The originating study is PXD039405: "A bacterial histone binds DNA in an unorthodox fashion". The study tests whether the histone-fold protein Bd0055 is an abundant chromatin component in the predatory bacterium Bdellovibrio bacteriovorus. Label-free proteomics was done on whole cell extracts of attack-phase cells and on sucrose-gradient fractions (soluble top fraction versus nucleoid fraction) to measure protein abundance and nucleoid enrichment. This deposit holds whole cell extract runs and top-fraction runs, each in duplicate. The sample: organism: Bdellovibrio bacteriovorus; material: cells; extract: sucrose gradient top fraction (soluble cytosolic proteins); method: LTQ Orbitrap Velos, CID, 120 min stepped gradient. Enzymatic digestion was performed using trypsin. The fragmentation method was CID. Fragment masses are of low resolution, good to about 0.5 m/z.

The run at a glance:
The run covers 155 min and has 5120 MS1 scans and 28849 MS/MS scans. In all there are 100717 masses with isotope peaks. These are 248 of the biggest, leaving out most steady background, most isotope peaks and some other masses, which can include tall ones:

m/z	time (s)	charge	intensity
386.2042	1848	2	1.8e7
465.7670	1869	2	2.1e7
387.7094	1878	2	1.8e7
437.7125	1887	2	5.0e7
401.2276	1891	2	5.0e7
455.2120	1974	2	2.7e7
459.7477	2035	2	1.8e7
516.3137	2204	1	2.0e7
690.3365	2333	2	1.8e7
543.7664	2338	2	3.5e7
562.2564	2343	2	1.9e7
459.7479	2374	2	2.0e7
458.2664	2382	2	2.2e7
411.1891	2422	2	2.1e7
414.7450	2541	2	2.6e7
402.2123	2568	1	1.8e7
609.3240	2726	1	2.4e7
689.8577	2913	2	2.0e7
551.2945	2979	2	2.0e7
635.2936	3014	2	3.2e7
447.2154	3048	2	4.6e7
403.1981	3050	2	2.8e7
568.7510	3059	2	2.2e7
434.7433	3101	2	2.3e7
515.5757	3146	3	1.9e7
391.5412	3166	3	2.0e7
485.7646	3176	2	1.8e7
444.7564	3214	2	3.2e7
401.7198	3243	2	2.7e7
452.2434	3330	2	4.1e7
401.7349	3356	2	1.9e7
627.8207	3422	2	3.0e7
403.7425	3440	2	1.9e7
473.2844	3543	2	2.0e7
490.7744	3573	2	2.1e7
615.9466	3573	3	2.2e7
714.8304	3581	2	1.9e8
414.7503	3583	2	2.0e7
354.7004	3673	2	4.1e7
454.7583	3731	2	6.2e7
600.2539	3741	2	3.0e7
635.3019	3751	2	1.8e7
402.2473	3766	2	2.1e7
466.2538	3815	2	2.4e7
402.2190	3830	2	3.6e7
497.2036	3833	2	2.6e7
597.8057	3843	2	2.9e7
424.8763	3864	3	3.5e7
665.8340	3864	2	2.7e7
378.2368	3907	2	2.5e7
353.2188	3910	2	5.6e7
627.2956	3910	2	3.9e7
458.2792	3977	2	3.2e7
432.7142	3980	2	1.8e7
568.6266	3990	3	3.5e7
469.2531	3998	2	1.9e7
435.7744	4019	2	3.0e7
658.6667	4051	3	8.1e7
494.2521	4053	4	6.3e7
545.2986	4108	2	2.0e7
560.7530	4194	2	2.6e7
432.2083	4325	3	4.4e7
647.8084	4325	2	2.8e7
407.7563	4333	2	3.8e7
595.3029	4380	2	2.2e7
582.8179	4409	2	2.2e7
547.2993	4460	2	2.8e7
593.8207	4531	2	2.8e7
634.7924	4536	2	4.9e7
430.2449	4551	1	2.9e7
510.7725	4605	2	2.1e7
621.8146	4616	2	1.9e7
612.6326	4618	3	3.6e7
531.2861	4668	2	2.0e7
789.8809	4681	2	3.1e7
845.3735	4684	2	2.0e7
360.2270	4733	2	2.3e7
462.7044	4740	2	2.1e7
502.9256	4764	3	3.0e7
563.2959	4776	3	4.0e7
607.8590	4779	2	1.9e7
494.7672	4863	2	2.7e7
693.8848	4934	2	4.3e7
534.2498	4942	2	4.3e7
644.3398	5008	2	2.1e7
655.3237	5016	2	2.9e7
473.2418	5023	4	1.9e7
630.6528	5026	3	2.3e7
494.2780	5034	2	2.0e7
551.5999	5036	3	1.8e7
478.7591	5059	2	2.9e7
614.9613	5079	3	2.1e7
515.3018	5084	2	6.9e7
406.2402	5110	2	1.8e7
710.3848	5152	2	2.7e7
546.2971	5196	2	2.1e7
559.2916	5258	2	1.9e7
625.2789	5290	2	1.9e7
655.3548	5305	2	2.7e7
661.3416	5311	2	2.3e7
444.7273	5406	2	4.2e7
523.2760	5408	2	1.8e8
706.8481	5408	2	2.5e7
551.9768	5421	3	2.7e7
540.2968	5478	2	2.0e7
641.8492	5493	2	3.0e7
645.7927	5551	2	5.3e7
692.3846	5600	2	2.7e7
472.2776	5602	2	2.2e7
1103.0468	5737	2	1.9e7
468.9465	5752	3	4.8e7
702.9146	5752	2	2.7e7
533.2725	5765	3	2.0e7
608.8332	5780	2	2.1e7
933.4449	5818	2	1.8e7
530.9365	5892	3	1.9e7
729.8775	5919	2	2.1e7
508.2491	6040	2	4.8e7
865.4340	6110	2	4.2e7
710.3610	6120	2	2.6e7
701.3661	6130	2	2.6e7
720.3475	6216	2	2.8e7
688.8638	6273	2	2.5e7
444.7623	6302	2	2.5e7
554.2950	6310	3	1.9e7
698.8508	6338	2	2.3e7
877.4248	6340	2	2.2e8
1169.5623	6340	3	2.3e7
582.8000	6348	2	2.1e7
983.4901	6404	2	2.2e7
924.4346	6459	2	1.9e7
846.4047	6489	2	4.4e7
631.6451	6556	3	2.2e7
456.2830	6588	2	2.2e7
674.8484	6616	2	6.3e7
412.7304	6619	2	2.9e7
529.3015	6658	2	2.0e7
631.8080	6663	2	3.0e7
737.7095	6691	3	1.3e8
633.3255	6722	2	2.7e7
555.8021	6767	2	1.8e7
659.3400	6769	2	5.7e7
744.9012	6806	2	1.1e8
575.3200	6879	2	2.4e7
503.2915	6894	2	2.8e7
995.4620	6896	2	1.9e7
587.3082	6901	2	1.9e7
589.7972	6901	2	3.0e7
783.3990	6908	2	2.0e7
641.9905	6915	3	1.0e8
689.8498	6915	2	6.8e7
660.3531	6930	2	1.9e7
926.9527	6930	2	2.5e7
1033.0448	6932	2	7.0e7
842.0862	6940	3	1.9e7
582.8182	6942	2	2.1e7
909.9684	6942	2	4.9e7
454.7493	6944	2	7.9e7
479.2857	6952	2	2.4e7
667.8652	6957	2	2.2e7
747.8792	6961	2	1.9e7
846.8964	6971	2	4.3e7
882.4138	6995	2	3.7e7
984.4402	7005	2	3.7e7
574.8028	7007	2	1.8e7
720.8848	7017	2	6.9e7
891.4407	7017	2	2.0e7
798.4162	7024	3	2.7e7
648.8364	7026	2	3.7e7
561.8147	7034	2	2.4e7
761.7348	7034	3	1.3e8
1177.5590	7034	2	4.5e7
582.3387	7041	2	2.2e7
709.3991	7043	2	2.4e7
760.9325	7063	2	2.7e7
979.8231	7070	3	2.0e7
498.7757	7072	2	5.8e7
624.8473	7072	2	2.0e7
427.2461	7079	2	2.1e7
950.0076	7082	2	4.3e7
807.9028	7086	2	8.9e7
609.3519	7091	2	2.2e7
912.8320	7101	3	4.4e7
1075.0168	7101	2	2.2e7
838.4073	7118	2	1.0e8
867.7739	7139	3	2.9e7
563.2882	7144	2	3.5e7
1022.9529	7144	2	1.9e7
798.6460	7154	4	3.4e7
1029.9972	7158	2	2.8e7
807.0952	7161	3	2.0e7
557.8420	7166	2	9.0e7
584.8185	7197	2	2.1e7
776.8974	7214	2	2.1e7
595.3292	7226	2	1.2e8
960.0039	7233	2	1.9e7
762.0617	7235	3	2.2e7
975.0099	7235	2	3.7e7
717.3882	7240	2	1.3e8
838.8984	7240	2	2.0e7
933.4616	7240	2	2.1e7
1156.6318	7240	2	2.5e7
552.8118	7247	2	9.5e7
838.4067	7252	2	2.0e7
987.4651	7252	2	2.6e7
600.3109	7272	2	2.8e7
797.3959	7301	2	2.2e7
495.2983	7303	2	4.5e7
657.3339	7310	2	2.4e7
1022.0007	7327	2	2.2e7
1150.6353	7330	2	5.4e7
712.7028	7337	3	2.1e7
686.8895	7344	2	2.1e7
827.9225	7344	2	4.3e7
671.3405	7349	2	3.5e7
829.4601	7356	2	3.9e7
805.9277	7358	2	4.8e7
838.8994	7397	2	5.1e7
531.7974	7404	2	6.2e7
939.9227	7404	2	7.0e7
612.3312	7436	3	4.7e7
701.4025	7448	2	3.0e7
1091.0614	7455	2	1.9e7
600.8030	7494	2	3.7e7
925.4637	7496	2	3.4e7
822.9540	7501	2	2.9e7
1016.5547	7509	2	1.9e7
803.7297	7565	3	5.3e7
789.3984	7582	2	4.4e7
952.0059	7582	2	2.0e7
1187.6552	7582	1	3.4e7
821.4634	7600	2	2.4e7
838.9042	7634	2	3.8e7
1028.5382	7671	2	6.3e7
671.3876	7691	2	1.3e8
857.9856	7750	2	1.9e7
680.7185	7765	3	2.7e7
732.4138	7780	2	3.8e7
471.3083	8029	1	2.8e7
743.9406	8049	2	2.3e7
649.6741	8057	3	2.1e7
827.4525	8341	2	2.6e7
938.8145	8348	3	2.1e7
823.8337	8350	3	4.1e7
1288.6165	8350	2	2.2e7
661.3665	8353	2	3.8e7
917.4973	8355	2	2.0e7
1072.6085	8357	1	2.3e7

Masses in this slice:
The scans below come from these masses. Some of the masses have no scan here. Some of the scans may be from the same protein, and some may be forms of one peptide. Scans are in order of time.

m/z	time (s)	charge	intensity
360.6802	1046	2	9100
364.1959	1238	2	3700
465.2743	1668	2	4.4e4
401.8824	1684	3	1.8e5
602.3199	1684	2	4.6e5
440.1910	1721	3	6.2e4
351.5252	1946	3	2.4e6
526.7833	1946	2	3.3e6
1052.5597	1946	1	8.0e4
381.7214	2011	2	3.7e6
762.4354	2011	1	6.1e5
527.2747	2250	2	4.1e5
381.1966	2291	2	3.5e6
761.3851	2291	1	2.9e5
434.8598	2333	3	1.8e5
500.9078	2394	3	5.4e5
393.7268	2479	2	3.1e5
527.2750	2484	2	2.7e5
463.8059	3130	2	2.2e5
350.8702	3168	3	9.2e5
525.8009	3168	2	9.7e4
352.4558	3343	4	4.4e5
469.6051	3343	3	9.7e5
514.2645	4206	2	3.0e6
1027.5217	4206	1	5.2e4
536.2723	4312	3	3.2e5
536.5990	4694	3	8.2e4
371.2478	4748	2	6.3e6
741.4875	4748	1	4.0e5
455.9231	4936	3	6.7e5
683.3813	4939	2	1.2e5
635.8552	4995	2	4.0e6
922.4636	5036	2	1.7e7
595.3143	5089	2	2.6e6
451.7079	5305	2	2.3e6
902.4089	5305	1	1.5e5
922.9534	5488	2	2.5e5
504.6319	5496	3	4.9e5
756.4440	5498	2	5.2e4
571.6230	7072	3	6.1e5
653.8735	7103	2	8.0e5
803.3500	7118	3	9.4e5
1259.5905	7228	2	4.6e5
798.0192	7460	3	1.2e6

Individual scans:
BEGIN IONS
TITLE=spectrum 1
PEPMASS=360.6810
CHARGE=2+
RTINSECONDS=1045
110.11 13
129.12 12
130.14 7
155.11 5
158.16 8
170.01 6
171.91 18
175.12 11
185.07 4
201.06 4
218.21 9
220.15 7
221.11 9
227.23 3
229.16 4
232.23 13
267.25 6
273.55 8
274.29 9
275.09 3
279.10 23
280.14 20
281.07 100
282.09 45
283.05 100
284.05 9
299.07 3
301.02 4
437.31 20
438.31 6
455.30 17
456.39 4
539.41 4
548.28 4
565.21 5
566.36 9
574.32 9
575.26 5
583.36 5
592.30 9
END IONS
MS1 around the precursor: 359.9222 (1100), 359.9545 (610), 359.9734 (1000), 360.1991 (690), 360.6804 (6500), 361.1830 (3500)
Peaks accounted for: {"y1-H2O": 129.12, "y2-NH3": 267.25, "b5": 437.31, "y5": 455.30, "y5 isotope": 456.39, "y6-NH3": 566.36, "b6": 574.32, "y6": 583.36}
Peptide: HQGGGHK - 95%

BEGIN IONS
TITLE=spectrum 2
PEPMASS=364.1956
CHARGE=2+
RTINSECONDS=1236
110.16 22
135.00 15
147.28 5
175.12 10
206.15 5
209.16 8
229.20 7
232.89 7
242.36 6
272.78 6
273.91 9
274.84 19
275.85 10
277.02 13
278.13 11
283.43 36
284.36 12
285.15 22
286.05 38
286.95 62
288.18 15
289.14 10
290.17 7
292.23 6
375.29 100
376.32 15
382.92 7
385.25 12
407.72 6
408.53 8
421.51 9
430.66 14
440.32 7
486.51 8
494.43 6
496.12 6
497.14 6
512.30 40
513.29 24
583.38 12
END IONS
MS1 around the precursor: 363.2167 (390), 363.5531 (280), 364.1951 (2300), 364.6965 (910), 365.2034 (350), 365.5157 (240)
Peaks accounted for: {"imm. H": 110.16, "y1": 175.12, "y2": 288.18, "y5^2+": 292.23, "y3": 375.29, "y3 isotope": 376.32, "b5": 440.32, "y4-H2O": 494.43, "y4": 512.30, "y5": 583.38}
Peptide: GSAHSLR - 85%

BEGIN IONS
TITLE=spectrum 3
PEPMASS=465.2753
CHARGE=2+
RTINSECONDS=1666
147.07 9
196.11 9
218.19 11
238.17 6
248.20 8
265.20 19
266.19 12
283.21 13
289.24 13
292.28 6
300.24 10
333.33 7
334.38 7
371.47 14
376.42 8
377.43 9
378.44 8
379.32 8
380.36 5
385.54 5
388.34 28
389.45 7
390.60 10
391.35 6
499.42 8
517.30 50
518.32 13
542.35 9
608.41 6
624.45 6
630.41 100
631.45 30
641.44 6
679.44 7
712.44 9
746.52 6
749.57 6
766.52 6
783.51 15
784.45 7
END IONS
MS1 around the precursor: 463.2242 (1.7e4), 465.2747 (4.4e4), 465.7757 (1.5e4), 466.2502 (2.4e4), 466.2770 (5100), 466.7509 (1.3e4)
Peaks accounted for: {"y1": 147.07, "y2": 218.19, "b2-NH3": 283.21, "y3": 289.24, "b2": 300.24, "y4": 388.34, "y4 isotope": 389.45, "y5-H2O": 499.42, "y5": 517.30, "y5 isotope": 518.32, "b4": 542.35, "b5-NH3": 624.45, "y6": 630.41, "y6 isotope": 631.45, "b5": 641.44, "b6": 712.44, "b7-NH3": 766.52, "b7": 783.51, "b7 isotope": 784.45}
Peptide: NK[Carbamidomethyl]LEVAAK - 70%

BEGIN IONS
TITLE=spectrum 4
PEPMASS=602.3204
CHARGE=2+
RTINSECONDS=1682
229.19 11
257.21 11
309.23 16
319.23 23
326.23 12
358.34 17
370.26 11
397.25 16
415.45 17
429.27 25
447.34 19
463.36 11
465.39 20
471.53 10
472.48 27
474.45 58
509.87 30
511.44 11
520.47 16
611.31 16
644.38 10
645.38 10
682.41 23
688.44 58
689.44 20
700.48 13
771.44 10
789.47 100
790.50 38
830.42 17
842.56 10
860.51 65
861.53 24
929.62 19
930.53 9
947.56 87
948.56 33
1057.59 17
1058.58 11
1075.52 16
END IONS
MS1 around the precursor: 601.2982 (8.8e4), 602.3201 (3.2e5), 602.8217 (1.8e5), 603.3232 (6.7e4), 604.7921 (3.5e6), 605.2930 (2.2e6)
Peaks accounted for: {"a4": 229.19, "b4": 257.21, "y3": 319.23, "b5-H2O": 326.23, "b6-H2O": 397.25, "y4-H2O": 429.27, "y4": 447.34, "y10^2+": 474.45, "y11^2+": 509.87, "b8-H2O": 611.31, "b9-H2O": 682.41, "y7": 688.44, "y7 isotope": 689.44, "b9": 700.48, "y8-H2O": 771.44, "y8": 789.47, "y8 isotope": 790.50, "y9-H2O": 842.56, "y9": 860.51, "y9 isotope": 861.53, "y10": 947.56, "y10 isotope": 948.56, "b13": 1057.59, "y12": 1075.52}
Peptide: GAGASATLAGKGDK - 99%

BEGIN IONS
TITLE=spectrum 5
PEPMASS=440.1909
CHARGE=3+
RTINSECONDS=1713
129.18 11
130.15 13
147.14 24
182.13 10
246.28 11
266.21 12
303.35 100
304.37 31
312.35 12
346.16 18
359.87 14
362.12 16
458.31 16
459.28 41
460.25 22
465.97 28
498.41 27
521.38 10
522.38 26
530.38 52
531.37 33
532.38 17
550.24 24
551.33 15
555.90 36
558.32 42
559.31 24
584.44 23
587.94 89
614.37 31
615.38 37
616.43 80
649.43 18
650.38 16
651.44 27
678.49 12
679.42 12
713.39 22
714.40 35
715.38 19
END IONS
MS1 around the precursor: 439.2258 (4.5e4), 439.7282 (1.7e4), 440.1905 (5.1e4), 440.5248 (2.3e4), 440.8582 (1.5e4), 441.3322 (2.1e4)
Peaks accounted for: {"y2": 312.35, "y6^2+": 465.97, "y3": 498.41, "y7^2+": 530.38, "y8^2+": 587.94, "y9^2+": 616.43}
Peptide: SGDEM[Oxidation]REWHR - 99%

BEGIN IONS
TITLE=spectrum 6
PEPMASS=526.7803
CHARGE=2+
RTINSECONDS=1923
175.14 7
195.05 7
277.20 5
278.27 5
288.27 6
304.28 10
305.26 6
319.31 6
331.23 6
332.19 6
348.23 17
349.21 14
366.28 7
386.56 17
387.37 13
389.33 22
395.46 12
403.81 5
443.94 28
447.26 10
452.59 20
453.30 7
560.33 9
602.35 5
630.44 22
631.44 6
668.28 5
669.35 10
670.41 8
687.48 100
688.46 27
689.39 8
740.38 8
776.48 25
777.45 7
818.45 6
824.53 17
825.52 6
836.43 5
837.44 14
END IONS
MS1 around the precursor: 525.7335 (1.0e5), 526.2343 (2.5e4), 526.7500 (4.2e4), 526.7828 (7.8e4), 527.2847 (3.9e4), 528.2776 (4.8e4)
Peaks accounted for: {"y1": 175.14, "y2": 288.27, "b3-H2O": 348.23, "b3": 366.28, "y3": 389.33, "y7-H2O^2+": 403.81, "y5": 630.44, "y5 isotope": 631.44, "y6": 687.48, "y6 isotope": 688.46, "y7": 824.53, "y7 isotope": 825.52}
Peptide: NNHGQITIR - 90%

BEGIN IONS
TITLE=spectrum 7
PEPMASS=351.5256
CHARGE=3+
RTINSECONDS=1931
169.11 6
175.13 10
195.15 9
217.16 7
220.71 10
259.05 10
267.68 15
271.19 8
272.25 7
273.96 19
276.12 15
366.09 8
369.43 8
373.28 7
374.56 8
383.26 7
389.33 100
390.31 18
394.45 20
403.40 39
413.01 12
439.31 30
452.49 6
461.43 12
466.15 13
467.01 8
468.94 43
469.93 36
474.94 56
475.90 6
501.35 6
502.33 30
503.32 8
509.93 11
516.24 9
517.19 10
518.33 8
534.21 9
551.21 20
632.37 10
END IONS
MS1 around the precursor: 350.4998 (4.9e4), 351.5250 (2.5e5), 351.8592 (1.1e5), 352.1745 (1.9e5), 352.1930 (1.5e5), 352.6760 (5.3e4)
The same neutral mass as scan 6, at another charge and at about the same time. Shared peaks include that scan's b3, y1 and y3.
Peaks accounted for: {"y1": 175.13, "y3^2+": 195.15, "y2-NH3": 271.19, "b5^2+": 276.12, "b3": 366.09, "b7^2+": 383.26, "y3": 389.33, "y3 isotope": 390.31, "y7^2+": 413.01, "y4": 502.33, "y4 isotope": 503.32, "b5": 551.21}
Peptide: NNHGQITIR - 99%

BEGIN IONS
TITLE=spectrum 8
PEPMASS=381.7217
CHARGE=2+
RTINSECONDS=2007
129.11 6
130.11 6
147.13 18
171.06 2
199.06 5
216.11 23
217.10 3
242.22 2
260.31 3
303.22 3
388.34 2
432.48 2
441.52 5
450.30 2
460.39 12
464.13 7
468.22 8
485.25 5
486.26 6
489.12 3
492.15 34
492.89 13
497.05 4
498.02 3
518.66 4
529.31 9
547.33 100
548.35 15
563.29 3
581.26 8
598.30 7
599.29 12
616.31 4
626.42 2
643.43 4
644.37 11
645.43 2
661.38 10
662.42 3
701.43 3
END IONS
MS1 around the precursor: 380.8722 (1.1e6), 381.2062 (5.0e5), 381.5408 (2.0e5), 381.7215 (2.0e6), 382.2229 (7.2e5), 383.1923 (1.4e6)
Peaks accounted for: {"y1-H2O": 129.11, "y1-NH3": 130.11, "y1": 147.13, "b2-NH3": 199.06, "b2": 216.11, "y2-H2O": 242.22, "y2": 260.31, "b3": 303.22, "y4": 460.39, "b5-H2O": 485.25, "b5-NH3": 486.26, "y5-H2O": 529.31, "y5": 547.33, "y5 isotope": 548.35, "b6-H2O": 598.30, "b6-NH3": 599.29, "b6": 616.31, "y6-H2O": 643.43, "y6-NH3": 644.37, "y6-NH3 isotope": 645.43, "y6": 661.38, "y6 isotope": 662.42}
Peptide: TNSSIIK - 95%

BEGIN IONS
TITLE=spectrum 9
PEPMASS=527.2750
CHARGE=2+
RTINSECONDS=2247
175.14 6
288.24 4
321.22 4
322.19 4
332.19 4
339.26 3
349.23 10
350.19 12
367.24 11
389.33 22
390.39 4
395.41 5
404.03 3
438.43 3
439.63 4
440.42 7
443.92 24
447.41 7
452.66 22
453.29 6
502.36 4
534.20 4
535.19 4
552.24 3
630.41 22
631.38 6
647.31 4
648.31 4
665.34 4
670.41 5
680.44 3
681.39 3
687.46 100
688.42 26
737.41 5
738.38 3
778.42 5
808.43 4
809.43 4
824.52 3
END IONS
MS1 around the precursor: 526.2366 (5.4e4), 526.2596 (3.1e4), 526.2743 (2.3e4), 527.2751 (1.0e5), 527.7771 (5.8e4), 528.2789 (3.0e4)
Compared with scan 7, the neutral mass is about 0.98 Da heavier. Shared peaks include scan 7's y1, y3 and y4.
Peaks accounted for: {"y1": 175.14, "y2": 288.24, "a3": 339.26, "b3-H2O": 349.23, "b3-NH3": 350.19, "b3": 367.24, "y3": 389.33, "y3 isotope": 390.39, "y4": 502.36, "b5-H2O": 534.20, "b5-NH3": 535.19, "b5": 552.24, "y5": 630.41, "y5 isotope": 631.38, "b6-H2O": 647.31, "b6": 665.34, "y6-NH3": 670.41, "y6": 687.46, "y6 isotope": 688.42, "y7": 824.52}
Peptide: N[Deamidated]NHGQITIR - 50% or NN[Deamidated]HGQITIR - 45%

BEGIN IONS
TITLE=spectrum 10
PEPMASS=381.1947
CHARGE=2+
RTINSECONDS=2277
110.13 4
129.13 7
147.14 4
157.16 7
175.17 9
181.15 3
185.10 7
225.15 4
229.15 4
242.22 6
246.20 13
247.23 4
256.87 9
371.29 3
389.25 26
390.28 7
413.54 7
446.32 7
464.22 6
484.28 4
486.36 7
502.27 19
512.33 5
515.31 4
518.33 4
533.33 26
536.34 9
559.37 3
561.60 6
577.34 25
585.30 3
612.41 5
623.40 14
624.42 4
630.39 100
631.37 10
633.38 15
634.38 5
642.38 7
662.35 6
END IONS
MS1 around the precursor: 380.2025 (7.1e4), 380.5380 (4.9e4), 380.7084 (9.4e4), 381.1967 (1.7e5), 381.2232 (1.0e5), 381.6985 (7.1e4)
Peaks accounted for: {"y1-H2O": 129.13, "y1": 147.14, "b2": 229.15, "y2-H2O": 242.22, "y3-H2O": 371.29, "y3": 389.25, "y3 isotope": 390.28, "y4": 446.32, "b5-H2O": 484.28, "b5": 502.27, "y5-H2O": 515.31, "y5": 533.33, "y6-H2O": 612.41, "y6": 630.39, "y6 isotope": 631.37}
Peptide: MPSGELK - 90%

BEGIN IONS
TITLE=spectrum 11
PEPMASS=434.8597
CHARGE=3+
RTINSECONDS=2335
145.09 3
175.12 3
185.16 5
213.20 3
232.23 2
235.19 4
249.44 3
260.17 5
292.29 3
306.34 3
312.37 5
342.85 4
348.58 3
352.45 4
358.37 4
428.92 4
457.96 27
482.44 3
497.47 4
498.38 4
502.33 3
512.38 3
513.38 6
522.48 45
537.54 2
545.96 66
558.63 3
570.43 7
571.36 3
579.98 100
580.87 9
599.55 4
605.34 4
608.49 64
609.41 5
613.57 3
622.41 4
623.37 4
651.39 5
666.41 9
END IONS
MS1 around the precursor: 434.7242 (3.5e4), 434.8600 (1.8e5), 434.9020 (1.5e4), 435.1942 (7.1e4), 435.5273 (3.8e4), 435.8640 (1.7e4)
Against scan 5, the neutral mass is about 15.99 Da lighter. Recurring here: scan 5's y2 and y3. Shifted by that mass, divided by the ion's charge: scan 5's y6^2+ to 457.96, y7^2+ to 522.48, y8^2+ to 579.98, y9^2+ to 608.49.
Peaks accounted for: {"b2": 145.09, "y1": 175.12, "a3": 232.23, "b3": 260.17, "y2": 312.37, "y6^2+": 457.96, "y3": 498.38, "y7^2+": 522.48, "y8^2+": 579.98, "y9^2+": 608.49}
Peptide: SGDEMREWHR - 99%

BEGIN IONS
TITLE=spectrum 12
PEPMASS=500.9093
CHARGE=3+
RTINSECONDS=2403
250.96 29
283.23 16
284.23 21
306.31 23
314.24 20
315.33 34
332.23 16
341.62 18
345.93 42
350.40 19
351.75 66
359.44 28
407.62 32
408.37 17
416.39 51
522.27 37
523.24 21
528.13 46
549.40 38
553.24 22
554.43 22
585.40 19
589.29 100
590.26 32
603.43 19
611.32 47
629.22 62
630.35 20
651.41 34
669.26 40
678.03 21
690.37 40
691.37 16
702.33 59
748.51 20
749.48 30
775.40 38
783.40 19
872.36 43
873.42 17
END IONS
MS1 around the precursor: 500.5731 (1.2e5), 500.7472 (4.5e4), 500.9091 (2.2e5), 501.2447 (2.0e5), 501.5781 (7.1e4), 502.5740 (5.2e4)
Peaks accounted for: {"b6-H2O^2+": 306.31, "b3-H2O": 314.24, "b6^2+": 315.33, "b3": 332.23, "b5": 528.13, "b10^2+": 549.40, "y10^2+": 585.40, "y5": 589.29, "y5 isotope": 590.26, "b6": 629.22, "b6 isotope": 630.35, "b12^2+": 678.03, "y6": 775.40, "y7": 872.36, "y7 isotope": 873.42}
Peptide: GHHPVTPWGQPC[Carbamidomethyl]K - 99%

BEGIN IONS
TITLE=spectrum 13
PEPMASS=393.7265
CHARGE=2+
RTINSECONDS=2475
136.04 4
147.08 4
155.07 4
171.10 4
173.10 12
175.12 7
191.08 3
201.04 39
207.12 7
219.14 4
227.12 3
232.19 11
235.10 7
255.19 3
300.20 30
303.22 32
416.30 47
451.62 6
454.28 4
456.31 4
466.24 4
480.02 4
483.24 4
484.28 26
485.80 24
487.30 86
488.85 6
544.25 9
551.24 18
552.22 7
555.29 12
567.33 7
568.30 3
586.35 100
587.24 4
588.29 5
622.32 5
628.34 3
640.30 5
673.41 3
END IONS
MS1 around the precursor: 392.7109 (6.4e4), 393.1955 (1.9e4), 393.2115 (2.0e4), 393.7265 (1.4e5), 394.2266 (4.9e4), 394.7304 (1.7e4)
Peaks accounted for: {"a2": 173.10, "y1": 175.12, "b2": 201.04, "y2": 232.19, "b3": 300.20, "y3": 303.22, "y4": 416.30, "a5": 456.31, "b5-H2O": 466.24, "b5": 484.28, "y5": 487.30, "b6": 555.29, "y6": 586.35, "y6 isotope": 587.24}
Peptide: AEVAIAGR - 99%

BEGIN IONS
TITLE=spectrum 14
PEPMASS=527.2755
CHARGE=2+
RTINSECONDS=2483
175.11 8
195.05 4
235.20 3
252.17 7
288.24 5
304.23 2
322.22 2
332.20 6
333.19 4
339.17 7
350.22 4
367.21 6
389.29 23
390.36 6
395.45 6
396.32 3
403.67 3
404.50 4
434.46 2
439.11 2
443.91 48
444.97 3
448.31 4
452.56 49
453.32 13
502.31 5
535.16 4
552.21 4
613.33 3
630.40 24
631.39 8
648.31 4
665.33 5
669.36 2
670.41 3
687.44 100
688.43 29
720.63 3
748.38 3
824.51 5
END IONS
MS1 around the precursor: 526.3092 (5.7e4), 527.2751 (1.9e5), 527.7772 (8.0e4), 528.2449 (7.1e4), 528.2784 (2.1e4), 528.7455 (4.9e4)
Against scan 7, the neutral mass is about 0.98 Da heavier. The peaks in common include that scan's y1, y3 and y4.
Peaks accounted for: {"y1": 175.11, "y2": 288.24, "a3": 339.17, "b3-NH3": 350.22, "b3": 367.21, "y3": 389.29, "y3 isotope": 390.36, "y4": 502.31, "b5-NH3": 535.16, "b5": 552.21, "y5-NH3": 613.33, "y5": 630.40, "y5 isotope": 631.39, "b6-NH3": 648.31, "b6": 665.33, "y6-H2O": 669.36, "y6-NH3": 670.41, "y6": 687.44, "y6 isotope": 688.43, "b7-H2O": 748.38, "y7": 824.51}
Peptide: NN[Deamidated]HGQITIR - 55% or N[Deamidated]NHGQITIR - 45%

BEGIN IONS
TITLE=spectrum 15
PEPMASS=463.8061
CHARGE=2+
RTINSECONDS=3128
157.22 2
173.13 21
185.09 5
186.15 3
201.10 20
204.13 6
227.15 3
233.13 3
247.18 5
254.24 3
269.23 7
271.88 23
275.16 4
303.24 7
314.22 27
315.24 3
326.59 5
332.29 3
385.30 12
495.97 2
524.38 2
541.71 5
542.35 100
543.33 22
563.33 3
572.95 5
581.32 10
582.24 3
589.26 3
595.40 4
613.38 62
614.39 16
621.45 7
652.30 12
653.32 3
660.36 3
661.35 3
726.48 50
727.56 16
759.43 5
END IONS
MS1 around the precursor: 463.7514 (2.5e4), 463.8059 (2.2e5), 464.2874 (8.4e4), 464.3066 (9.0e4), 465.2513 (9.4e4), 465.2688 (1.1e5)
Peaks accounted for: {"a2": 173.13, "b2": 201.10, "y1": 204.13, "y4^2+": 271.88, "b3": 314.22, "y2": 332.29, "b4": 385.30, "y4-H2O": 524.38, "y4": 542.35, "y4 isotope": 543.33, "b6": 595.40, "y5": 613.38, "y5 isotope": 614.39, "y6": 726.48, "y6 isotope": 727.56}
Peptide: SLLAPLKK[Carbamidomethyl] - 40% or SLLAPLK[Carbamidomethyl]K - 30%

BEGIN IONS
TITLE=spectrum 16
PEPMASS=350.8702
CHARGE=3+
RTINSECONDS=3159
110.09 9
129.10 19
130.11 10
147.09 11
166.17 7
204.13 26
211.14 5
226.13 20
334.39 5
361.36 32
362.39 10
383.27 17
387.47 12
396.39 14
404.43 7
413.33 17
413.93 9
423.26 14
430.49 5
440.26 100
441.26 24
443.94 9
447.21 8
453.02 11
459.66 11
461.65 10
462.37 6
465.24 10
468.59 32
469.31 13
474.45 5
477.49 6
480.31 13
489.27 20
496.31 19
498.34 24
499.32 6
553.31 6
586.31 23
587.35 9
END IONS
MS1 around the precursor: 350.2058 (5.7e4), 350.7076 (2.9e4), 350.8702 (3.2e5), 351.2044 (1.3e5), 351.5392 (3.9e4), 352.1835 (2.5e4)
Peaks accounted for: {"imm. H": 110.09, "y1-H2O": 129.10, "y1": 147.09, "b2": 226.13, "y3": 361.36, "y3 isotope": 362.39, "b7^2+": 396.39, "y7-H2O^2+": 404.43, "y7^2+": 413.33, "b4": 440.26, "b4 isotope": 441.26, "b8-H2O^2+": 443.94, "b8^2+": 453.02, "y8^2+": 477.49, "y4": 498.34, "y4 isotope": 499.32, "b5": 553.31}
Peptide: PQVDIHTLK - 99%

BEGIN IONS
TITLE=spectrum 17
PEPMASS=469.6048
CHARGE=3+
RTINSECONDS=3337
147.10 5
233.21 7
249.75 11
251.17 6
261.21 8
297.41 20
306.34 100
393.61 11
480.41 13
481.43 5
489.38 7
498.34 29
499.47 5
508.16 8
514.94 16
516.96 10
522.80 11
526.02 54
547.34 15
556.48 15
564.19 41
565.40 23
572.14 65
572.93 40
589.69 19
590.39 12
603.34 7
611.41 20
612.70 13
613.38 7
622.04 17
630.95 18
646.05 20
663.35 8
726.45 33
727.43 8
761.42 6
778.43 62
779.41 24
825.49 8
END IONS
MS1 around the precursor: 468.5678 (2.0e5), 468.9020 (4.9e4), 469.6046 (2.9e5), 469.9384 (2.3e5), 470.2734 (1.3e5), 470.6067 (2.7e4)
Peaks accounted for: {"y1": 147.10, "y4^2+": 249.75, "y5^2+": 306.34, "y10^3+": 393.61, "y4-H2O": 480.41, "y4-H2O isotope": 481.43, "y4": 498.34, "y4 isotope": 499.47, "b9-H2O^2+": 514.94, "y9-H2O^2+": 516.96, "y9^2+": 526.02, "y10^2+": 589.69, "y5": 611.41, "b11-H2O^2+": 622.04, "b6-H2O": 663.35, "y6": 726.45, "y6 isotope": 727.43, "b7-H2O": 778.43, "b7-H2O isotope": 779.41, "y7": 825.49}
Peptide: EVKPQVDIHTLK - 99%

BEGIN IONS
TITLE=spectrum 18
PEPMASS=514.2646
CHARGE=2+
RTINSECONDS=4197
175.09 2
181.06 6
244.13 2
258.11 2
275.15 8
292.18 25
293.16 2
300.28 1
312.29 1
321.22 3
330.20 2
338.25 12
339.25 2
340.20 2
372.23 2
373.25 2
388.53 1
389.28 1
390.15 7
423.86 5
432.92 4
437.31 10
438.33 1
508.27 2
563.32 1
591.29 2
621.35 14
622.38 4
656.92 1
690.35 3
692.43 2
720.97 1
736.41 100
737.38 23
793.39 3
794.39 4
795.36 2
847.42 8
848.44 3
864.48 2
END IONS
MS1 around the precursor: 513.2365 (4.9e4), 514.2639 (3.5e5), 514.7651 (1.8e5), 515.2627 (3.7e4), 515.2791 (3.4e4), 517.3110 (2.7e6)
Peaks accounted for: {"y1": 175.09, "b2-NH3": 275.15, "b2": 292.18, "y2-NH3": 321.22, "y2": 338.25, "b3-NH3": 390.15, "y7-H2O^2+": 423.86, "y7^2+": 432.92, "y3": 437.31, "y3 isotope": 438.33, "b5": 591.29, "y5": 621.35, "y5 isotope": 622.38, "b6": 690.35, "y6": 736.41, "y6 isotope": 737.38, "y7-NH3": 847.42, "y7-NH3 isotope": 848.44, "y7": 864.48}
Peptide: YQDIAVYR - 99%

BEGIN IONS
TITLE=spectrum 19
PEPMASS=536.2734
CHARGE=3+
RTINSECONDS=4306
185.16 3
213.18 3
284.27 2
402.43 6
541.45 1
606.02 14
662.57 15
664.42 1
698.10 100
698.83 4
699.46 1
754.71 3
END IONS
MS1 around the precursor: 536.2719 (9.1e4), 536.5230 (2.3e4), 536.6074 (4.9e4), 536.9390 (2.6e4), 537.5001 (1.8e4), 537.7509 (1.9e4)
Peaks accounted for: {"a2": 185.16, "b2": 213.18, "b3": 284.27, "y6^2+": 402.43, "y9^2+": 606.02, "y10^2+": 662.57, "y11^2+": 698.10, "y12^2+": 754.71}
Peptide: VIAIEYDPNRTC[Carbamidomethyl]R - 99%

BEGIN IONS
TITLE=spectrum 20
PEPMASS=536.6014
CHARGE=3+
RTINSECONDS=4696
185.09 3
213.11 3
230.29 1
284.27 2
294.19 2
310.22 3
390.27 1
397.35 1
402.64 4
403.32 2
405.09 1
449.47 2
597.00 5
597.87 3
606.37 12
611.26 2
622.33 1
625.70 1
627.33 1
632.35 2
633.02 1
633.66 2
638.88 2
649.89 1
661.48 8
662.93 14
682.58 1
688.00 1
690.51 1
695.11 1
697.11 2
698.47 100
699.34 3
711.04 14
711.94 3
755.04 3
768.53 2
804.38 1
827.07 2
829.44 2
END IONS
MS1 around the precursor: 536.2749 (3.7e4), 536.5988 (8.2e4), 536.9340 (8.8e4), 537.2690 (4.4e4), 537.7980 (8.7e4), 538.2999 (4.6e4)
Relative to scan 19, the neutral mass is about 0.98 Da heavier. The peaks in common include scan 19's b2, b3, y9^2+, y10^2+, y11^2+ and y12^2+.
Peaks accounted for: {"a2": 185.09, "b2": 213.11, "b3": 284.27, "y9^2+": 606.37, "a6": 661.48, "y10^2+": 662.93, "y11^2+": 698.47, "y12^2+": 755.04}
Peptide: VIAIEYDPN[Deamidated]RTC[Carbamidomethyl]R - 80%

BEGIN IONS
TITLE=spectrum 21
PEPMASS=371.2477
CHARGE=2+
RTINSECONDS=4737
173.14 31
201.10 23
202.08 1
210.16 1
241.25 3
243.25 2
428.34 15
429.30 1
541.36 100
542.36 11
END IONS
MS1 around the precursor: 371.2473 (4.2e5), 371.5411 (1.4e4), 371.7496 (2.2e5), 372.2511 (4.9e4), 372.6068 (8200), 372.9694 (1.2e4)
Peaks accounted for: {"a2": 173.14, "b2": 201.10, "y4": 428.34, "y4 isotope": 429.30, "y5": 541.36, "y5 isotope": 542.36}
Peptide: SLLAPLK - 90%

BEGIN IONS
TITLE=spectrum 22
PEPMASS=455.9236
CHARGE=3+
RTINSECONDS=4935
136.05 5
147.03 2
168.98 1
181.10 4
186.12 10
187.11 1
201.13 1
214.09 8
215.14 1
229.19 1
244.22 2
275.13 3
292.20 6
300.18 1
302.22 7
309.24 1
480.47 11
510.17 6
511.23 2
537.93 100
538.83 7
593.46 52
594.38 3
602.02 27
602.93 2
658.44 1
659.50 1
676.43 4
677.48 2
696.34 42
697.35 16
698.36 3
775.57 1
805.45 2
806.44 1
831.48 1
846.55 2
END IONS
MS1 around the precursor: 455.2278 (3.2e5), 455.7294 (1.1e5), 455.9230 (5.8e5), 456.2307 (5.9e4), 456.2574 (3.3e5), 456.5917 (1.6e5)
Against scan 18, the neutral mass is about 338.23 Da heavier. The peaks in common include scan 18's b2. Shifted by that mass, divided by the ion's charge: that scan's y2 to 676.43 (y5 here), y7^2+ to 602.02 (y10^2+ here).
Peaks accounted for: {"y1": 147.03, "b2-NH3": 275.13, "b2": 292.20, "y8^2+": 480.47, "y9^2+": 537.93, "y10^2+": 602.02, "y5": 676.43, "y5 isotope": 677.48, "y7": 846.55}
Peptide: YQDIAVYRLPK - 99%

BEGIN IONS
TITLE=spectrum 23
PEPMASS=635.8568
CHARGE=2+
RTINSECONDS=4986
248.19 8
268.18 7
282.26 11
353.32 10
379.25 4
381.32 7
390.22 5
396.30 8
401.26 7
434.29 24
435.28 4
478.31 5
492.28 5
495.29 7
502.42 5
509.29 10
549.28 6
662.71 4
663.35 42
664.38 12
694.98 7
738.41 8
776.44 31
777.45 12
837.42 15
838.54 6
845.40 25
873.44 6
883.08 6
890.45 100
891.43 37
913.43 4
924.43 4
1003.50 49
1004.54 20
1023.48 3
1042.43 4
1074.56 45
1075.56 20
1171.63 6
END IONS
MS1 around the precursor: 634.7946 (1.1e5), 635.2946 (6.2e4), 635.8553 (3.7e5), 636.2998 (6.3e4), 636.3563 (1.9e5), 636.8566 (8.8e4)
Peaks accounted for: {"y2": 248.19, "b3": 268.18, "a4": 353.32, "b4": 381.32, "y4": 434.29, "y4 isotope": 435.28, "b5-NH3": 478.31, "b5": 495.29, "y9^2+": 502.42, "y5": 549.28, "y6": 663.35, "y6 isotope": 664.38, "y7": 776.44, "y7 isotope": 777.45, "b8": 837.42, "b8 isotope": 838.54, "y8-NH3": 873.44, "y8": 890.45, "y8 isotope": 891.43, "b9": 924.43, "y9": 1003.50, "y9 isotope": 1004.54, "b10": 1023.48, "y10": 1074.56, "y10 isotope": 1075.56, "y11": 1171.63}
Peptide: VPAININDSVTK - 99%

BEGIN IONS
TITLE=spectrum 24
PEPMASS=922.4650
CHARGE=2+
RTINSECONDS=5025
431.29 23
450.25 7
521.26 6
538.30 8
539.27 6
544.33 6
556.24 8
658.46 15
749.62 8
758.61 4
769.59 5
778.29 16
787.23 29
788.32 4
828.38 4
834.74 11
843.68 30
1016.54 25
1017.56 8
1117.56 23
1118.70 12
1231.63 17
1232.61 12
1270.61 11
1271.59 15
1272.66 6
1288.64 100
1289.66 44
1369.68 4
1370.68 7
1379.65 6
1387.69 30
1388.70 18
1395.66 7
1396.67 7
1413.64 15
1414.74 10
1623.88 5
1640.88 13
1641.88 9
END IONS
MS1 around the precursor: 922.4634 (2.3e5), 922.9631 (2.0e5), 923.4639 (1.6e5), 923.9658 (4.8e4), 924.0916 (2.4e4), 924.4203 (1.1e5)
Peaks accounted for: {"y4": 431.29, "b6-H2O": 538.30, "y5": 544.33, "b6": 556.24, "y6": 658.46, "y14-H2O^2+": 749.62, "y14^2+": 758.61, "y7-H2O": 769.59, "y15^2+": 787.23, "b9": 828.38, "y16^2+": 843.68, "y9": 1016.54, "y9 isotope": 1017.56, "y10": 1117.56, "y10 isotope": 1118.70, "y11": 1231.63, "y11 isotope": 1232.61, "y12-H2O": 1270.61, "y12-NH3": 1271.59, "y12": 1288.64, "y12 isotope": 1289.66, "y13-H2O": 1369.68, "y13-NH3": 1370.68, "y13": 1387.69, "y13 isotope": 1388.70, "b14-H2O": 1395.66, "b14-NH3": 1396.67, "b14": 1413.64, "b14 isotope": 1414.74, "b16-NH3": 1623.88, "b16": 1640.88, "b16 isotope": 1641.88}
Peptide: ASIGQVGNTDNENINLGK - 99%

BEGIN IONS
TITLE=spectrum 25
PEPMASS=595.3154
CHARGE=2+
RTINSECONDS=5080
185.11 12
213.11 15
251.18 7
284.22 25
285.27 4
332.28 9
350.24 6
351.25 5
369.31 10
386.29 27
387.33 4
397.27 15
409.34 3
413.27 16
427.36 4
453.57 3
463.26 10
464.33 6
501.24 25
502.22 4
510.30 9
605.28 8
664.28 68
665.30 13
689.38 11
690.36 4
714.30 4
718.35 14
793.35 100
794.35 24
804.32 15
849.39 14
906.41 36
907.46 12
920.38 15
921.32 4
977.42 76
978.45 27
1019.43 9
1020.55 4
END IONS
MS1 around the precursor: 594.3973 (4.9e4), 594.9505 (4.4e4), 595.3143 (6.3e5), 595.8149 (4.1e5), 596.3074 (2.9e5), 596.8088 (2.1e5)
Compared with scan 19, the neutral mass is about 417.18 Da lighter. Recurring here: scan 19's b2 and b3. Shifted by that mass, divided by the ion's charge: scan 19's y10^2+ to 453.57 (y7^2+ here).
Peaks accounted for: {"a2": 185.11, "b2": 213.11, "b3": 284.22, "a4": 369.31, "y3": 386.29, "y3 isotope": 387.33, "b4": 397.27, "y7^2+": 453.57, "y4": 501.24, "y4 isotope": 502.22, "y5": 664.28, "y5 isotope": 665.30, "b6": 689.38, "b6 isotope": 690.36, "y6": 793.35, "y6 isotope": 794.35, "b7": 804.32, "y7": 906.41, "y7 isotope": 907.46, "y8": 977.42, "y8 isotope": 978.45}
Peptide: VIAIEYDPNR - 99%

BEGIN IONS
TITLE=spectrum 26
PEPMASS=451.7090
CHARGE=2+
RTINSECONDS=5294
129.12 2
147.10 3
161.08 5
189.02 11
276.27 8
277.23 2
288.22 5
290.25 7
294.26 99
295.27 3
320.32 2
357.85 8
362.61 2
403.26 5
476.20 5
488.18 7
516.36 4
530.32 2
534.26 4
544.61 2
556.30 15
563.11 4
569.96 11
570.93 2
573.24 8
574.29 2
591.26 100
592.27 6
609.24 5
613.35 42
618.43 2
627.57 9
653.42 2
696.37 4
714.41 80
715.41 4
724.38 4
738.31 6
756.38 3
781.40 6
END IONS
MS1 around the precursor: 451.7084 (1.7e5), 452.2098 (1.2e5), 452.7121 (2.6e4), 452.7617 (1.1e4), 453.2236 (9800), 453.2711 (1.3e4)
Peaks accounted for: {"y1-H2O": 129.12, "y1": 147.10, "a2": 161.08, "b2": 189.02, "y2-H2O": 276.27, "b3": 290.25, "y2": 294.26, "y6^2+": 357.85, "b5-H2O": 476.20, "y4": 556.30, "b6-H2O": 591.26, "b6-H2O isotope": 592.27, "b6": 609.24, "y5": 613.35, "y6-H2O": 696.37, "y6": 714.41, "y6 isotope": 715.41, "b7-H2O": 738.31, "b7": 756.38}
Peptide: GMTGFDFK - 99%

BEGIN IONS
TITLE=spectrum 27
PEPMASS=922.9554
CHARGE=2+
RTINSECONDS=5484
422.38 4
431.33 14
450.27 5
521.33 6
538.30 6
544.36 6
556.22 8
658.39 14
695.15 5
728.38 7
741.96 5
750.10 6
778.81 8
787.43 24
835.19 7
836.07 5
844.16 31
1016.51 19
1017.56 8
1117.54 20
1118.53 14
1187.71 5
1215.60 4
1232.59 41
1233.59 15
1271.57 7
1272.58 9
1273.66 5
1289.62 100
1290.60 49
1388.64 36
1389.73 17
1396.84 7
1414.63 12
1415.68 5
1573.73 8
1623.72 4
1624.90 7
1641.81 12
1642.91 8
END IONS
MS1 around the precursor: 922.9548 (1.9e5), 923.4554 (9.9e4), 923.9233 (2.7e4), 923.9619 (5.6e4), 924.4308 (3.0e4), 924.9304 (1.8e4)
Compared with scan 24, the neutral mass is about 0.98 Da heavier. Shared peaks include scan 24's b6, y4, y5, y6, y9, y10 and y16^2+.
Peaks accounted for: {"y4": 431.33, "b6-H2O": 538.30, "y5": 544.36, "b6": 556.22, "y6": 658.39, "b8": 728.38, "y7": 787.43, "y16^2+": 844.16, "y9": 1016.51, "y9 isotope": 1017.56, "y10": 1117.54, "y10 isotope": 1118.53, "b12": 1187.71, "y11-NH3": 1215.60, "y11": 1232.59, "y11 isotope": 1233.59, "y12-H2O": 1271.57, "y12-NH3": 1272.58, "y12": 1289.62, "y12 isotope": 1290.60, "y13": 1388.64, "y13 isotope": 1389.73, "b14": 1414.63, "b14 isotope": 1415.68, "y15": 1573.73, "b16-H2O": 1623.72, "b16": 1641.81, "b16 isotope": 1642.91}
Peptide: ASIGQVGN[Deamidated]TDNENINLGK - 90% or ASIGQVGNTDN[Deamidated]ENINLGK - 10%

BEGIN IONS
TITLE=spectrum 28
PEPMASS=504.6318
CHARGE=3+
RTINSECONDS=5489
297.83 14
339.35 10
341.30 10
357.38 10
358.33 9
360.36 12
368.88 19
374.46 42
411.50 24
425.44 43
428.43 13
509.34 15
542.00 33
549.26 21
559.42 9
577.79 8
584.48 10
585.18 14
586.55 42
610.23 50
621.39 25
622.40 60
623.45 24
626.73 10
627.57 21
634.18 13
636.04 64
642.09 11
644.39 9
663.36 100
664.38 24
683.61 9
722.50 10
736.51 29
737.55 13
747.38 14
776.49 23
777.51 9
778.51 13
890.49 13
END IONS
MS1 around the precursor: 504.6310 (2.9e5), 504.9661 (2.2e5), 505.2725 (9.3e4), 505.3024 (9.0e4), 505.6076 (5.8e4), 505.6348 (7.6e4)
Against scan 23, this peptide measures about 241.17 Da heavier. Recurring here: scan 23's y5, y6, y7 and y8. Shifted by that mass: that scan's b3 to 509.34 (b5 here), b4 to 622.40 (b6 here), b5 to 736.51 (b7 here).
Peaks accounted for: {"b3": 341.30, "b7^2+": 368.88, "b8^2+": 425.44, "b5": 509.34, "y5": 549.26, "y11^2+": 586.55, "b6": 622.40, "b6 isotope": 623.45, "y12^2+": 636.04, "y6": 663.36, "y6 isotope": 664.38, "b13^2+": 683.61, "b7": 736.51, "b7 isotope": 737.55, "y7": 776.49, "y7 isotope": 777.51, "y8": 890.49}
Peptide: LKVPAININDSVTK - 99%

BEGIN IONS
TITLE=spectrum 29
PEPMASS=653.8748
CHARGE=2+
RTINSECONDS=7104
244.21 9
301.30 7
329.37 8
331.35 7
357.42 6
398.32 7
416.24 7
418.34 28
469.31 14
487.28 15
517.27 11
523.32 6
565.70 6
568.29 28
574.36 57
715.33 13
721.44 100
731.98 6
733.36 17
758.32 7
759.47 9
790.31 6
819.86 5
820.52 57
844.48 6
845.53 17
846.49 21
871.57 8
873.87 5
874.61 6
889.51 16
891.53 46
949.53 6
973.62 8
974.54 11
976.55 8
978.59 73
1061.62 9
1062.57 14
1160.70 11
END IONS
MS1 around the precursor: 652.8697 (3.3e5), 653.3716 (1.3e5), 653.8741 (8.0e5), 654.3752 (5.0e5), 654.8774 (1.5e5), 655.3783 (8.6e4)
Peaks accounted for: {"a4": 301.30, "b4": 329.37, "y3": 331.35, "b5-H2O": 398.32, "b5": 416.24, "y4": 418.34, "b6-H2O": 469.31, "b6": 487.28, "y5": 517.27, "b7-H2O": 568.29, "y6": 574.36, "b8-H2O": 715.33, "y7": 721.44, "b8": 733.36, "b9": 790.31, "y8": 820.52, "b10-H2O": 871.57, "y9-NH3": 874.61, "b10": 889.51, "y9": 891.53, "b11": 976.55, "y10": 978.59, "b13": 1160.70}
Peptide: ASGLSAVFGVSALK - 99%

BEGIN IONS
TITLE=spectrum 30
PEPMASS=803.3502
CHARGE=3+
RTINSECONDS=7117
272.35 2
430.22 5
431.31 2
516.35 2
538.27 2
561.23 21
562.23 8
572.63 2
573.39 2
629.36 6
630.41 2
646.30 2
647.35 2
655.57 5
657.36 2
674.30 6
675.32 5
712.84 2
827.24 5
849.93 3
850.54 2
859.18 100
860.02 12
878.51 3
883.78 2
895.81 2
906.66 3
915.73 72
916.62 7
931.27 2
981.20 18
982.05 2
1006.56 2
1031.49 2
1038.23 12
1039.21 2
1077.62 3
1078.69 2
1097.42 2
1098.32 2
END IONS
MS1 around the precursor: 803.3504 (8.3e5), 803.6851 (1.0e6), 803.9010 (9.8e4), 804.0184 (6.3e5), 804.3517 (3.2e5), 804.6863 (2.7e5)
Peaks accounted for: {"y2": 272.35, "b4-H2O": 430.22, "y8^2+": 516.35, "y4": 538.27, "b5-H2O": 561.23, "b6-H2O": 674.30, "y15-H2O^2+": 849.93, "y15^2+": 859.18, "y16^2+": 915.73, "y17^2+": 981.20, "y8": 1031.49, "y18^2+": 1038.23}
Peptide: EGFNMILDDGGDLTNMM[Oxidation]HEPR - 45% or EGFNMILDDGGDLTNM[Oxidation]MHEPR - 45%

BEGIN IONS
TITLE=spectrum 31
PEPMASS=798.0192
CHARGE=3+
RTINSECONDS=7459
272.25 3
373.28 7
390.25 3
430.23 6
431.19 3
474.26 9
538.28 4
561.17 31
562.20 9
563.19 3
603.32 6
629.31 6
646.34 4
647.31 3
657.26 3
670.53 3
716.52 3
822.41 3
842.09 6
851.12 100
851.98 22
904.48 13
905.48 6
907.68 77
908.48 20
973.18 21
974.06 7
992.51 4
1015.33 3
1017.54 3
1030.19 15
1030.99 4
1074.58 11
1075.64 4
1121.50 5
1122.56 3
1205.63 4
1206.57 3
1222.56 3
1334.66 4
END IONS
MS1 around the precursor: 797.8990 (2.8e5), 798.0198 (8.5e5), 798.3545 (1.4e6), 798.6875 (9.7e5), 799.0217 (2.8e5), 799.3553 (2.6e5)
Peaks accounted for: {"y2": 272.25, "b4-H2O": 430.23, "y4": 538.28, "b5-H2O": 561.17, "b5-H2O isotope": 562.20, "y15^2+": 851.12, "y16^2+": 907.68, "y17^2+": 973.18, "y8": 1015.33, "b9-H2O": 1017.54, "y18^2+": 1030.19, "b10-H2O": 1074.58, "b10-H2O isotope": 1075.64}
Peptide: EGFNMILDDGGDLTNMMHEPR - 90%

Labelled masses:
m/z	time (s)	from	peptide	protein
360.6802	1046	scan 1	HQGGGHK	rplB
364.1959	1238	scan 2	GSAHSLR	ahcY
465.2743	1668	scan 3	NK[Carbamidomethyl]LEVAAK (uncertain)	rplB, if the peptide is right
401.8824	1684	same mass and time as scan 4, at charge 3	GAGASATLAGKGDK	rplB
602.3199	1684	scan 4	GAGASATLAGKGDK	rplB
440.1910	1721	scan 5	SGDEM[Oxidation]REWHR	engB
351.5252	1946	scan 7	NNHGQITIR	rplB
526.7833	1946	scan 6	NNHGQITIR	rplB
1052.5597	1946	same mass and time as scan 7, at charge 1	NNHGQITIR	rplB
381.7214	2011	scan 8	TNSSIIK	rplB
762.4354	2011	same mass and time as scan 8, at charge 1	TNSSIIK	rplB
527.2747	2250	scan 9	N[Deamidated]NHGQITIR (site uncertain)	rplB
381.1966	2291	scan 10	MPSGELK	rplB
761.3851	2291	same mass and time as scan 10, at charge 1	MPSGELK	rplB
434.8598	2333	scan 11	SGDEMREWHR	engB
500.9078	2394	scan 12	GHHPVTPWGQPC[Carbamidomethyl]K	rplB
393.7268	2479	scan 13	AEVAIAGR	engB
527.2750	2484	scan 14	NN[Deamidated]HGQITIR (site uncertain)	rplB
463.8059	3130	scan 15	SLLAPLKK[Carbamidomethyl] (only a guess)	rplB, if the peptide is right
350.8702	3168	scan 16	PQVDIHTLK	ahcY
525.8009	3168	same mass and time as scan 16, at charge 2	PQVDIHTLK	ahcY
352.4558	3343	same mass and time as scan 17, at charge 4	EVKPQVDIHTLK	ahcY
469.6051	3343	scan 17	EVKPQVDIHTLK	ahcY
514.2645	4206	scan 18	YQDIAVYR	ahcY
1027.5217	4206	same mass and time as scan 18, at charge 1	YQDIAVYR	ahcY
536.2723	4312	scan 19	VIAIEYDPNRTC[Carbamidomethyl]R	rplB
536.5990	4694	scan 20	VIAIEYDPN[Deamidated]RTC[Carbamidomethyl]R (uncertain)	rplB, if the peptide is right
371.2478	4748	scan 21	SLLAPLK	rplB
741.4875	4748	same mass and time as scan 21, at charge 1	SLLAPLK	rplB
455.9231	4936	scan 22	YQDIAVYRLPK	ahcY
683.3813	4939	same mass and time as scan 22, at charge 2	YQDIAVYRLPK	ahcY
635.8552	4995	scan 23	VPAININDSVTK	ahcY
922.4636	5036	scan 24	ASIGQVGNTDNENINLGK	rplB
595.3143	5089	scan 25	VIAIEYDPNR	rplB
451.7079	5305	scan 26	GMTGFDFK	rplB
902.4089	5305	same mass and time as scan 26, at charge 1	GMTGFDFK	rplB
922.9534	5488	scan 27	ASIGQVGN[Deamidated]TDNENINLGK (site uncertain)	rplB
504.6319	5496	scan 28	LKVPAININDSVTK	ahcY
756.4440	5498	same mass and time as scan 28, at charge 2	LKVPAININDSVTK	ahcY
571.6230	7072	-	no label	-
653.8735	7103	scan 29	ASGLSAVFGVSALK	engB
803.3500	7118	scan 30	EGFNMILDDGGDLTNMM[Oxidation]HEPR (site uncertain)	ahcY
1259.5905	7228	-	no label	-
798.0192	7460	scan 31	EGFNMILDDGGDLTNMMHEPR	ahcY

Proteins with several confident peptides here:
- Scans 1, 4, 6, 7, 8, 9, 10, 12, 14, 19, 21, 24, 25, 26 and 27: 11 peptides of Large ribosomal subunit protein uL2 (rplB, Q6MJ17). These scans cover residues 15-22, 32-38, 44-59, 78-90, 157-170, 176-182, 190-207, 241-253 and 263-269 of its 272 residues. Scans 3, 15 and 20 may belong here too.
- Scans 2, 16, 17, 18, 22, 23, 28, 30 and 31: 8 peptides of Adenosylhomocysteinase (ahcY, Q6MNC0). These scans cover residues 150-170, 201-214, 255-261, 347-358 and 406-416 of its 460 residues.
- Scans 5, 11, 13 and 29: 3 peptides of Probable GTP-binding protein EngB (engB, Q6MPP2). These scans cover residues 32-39, 92-101 and 169-182 of its 200 residues.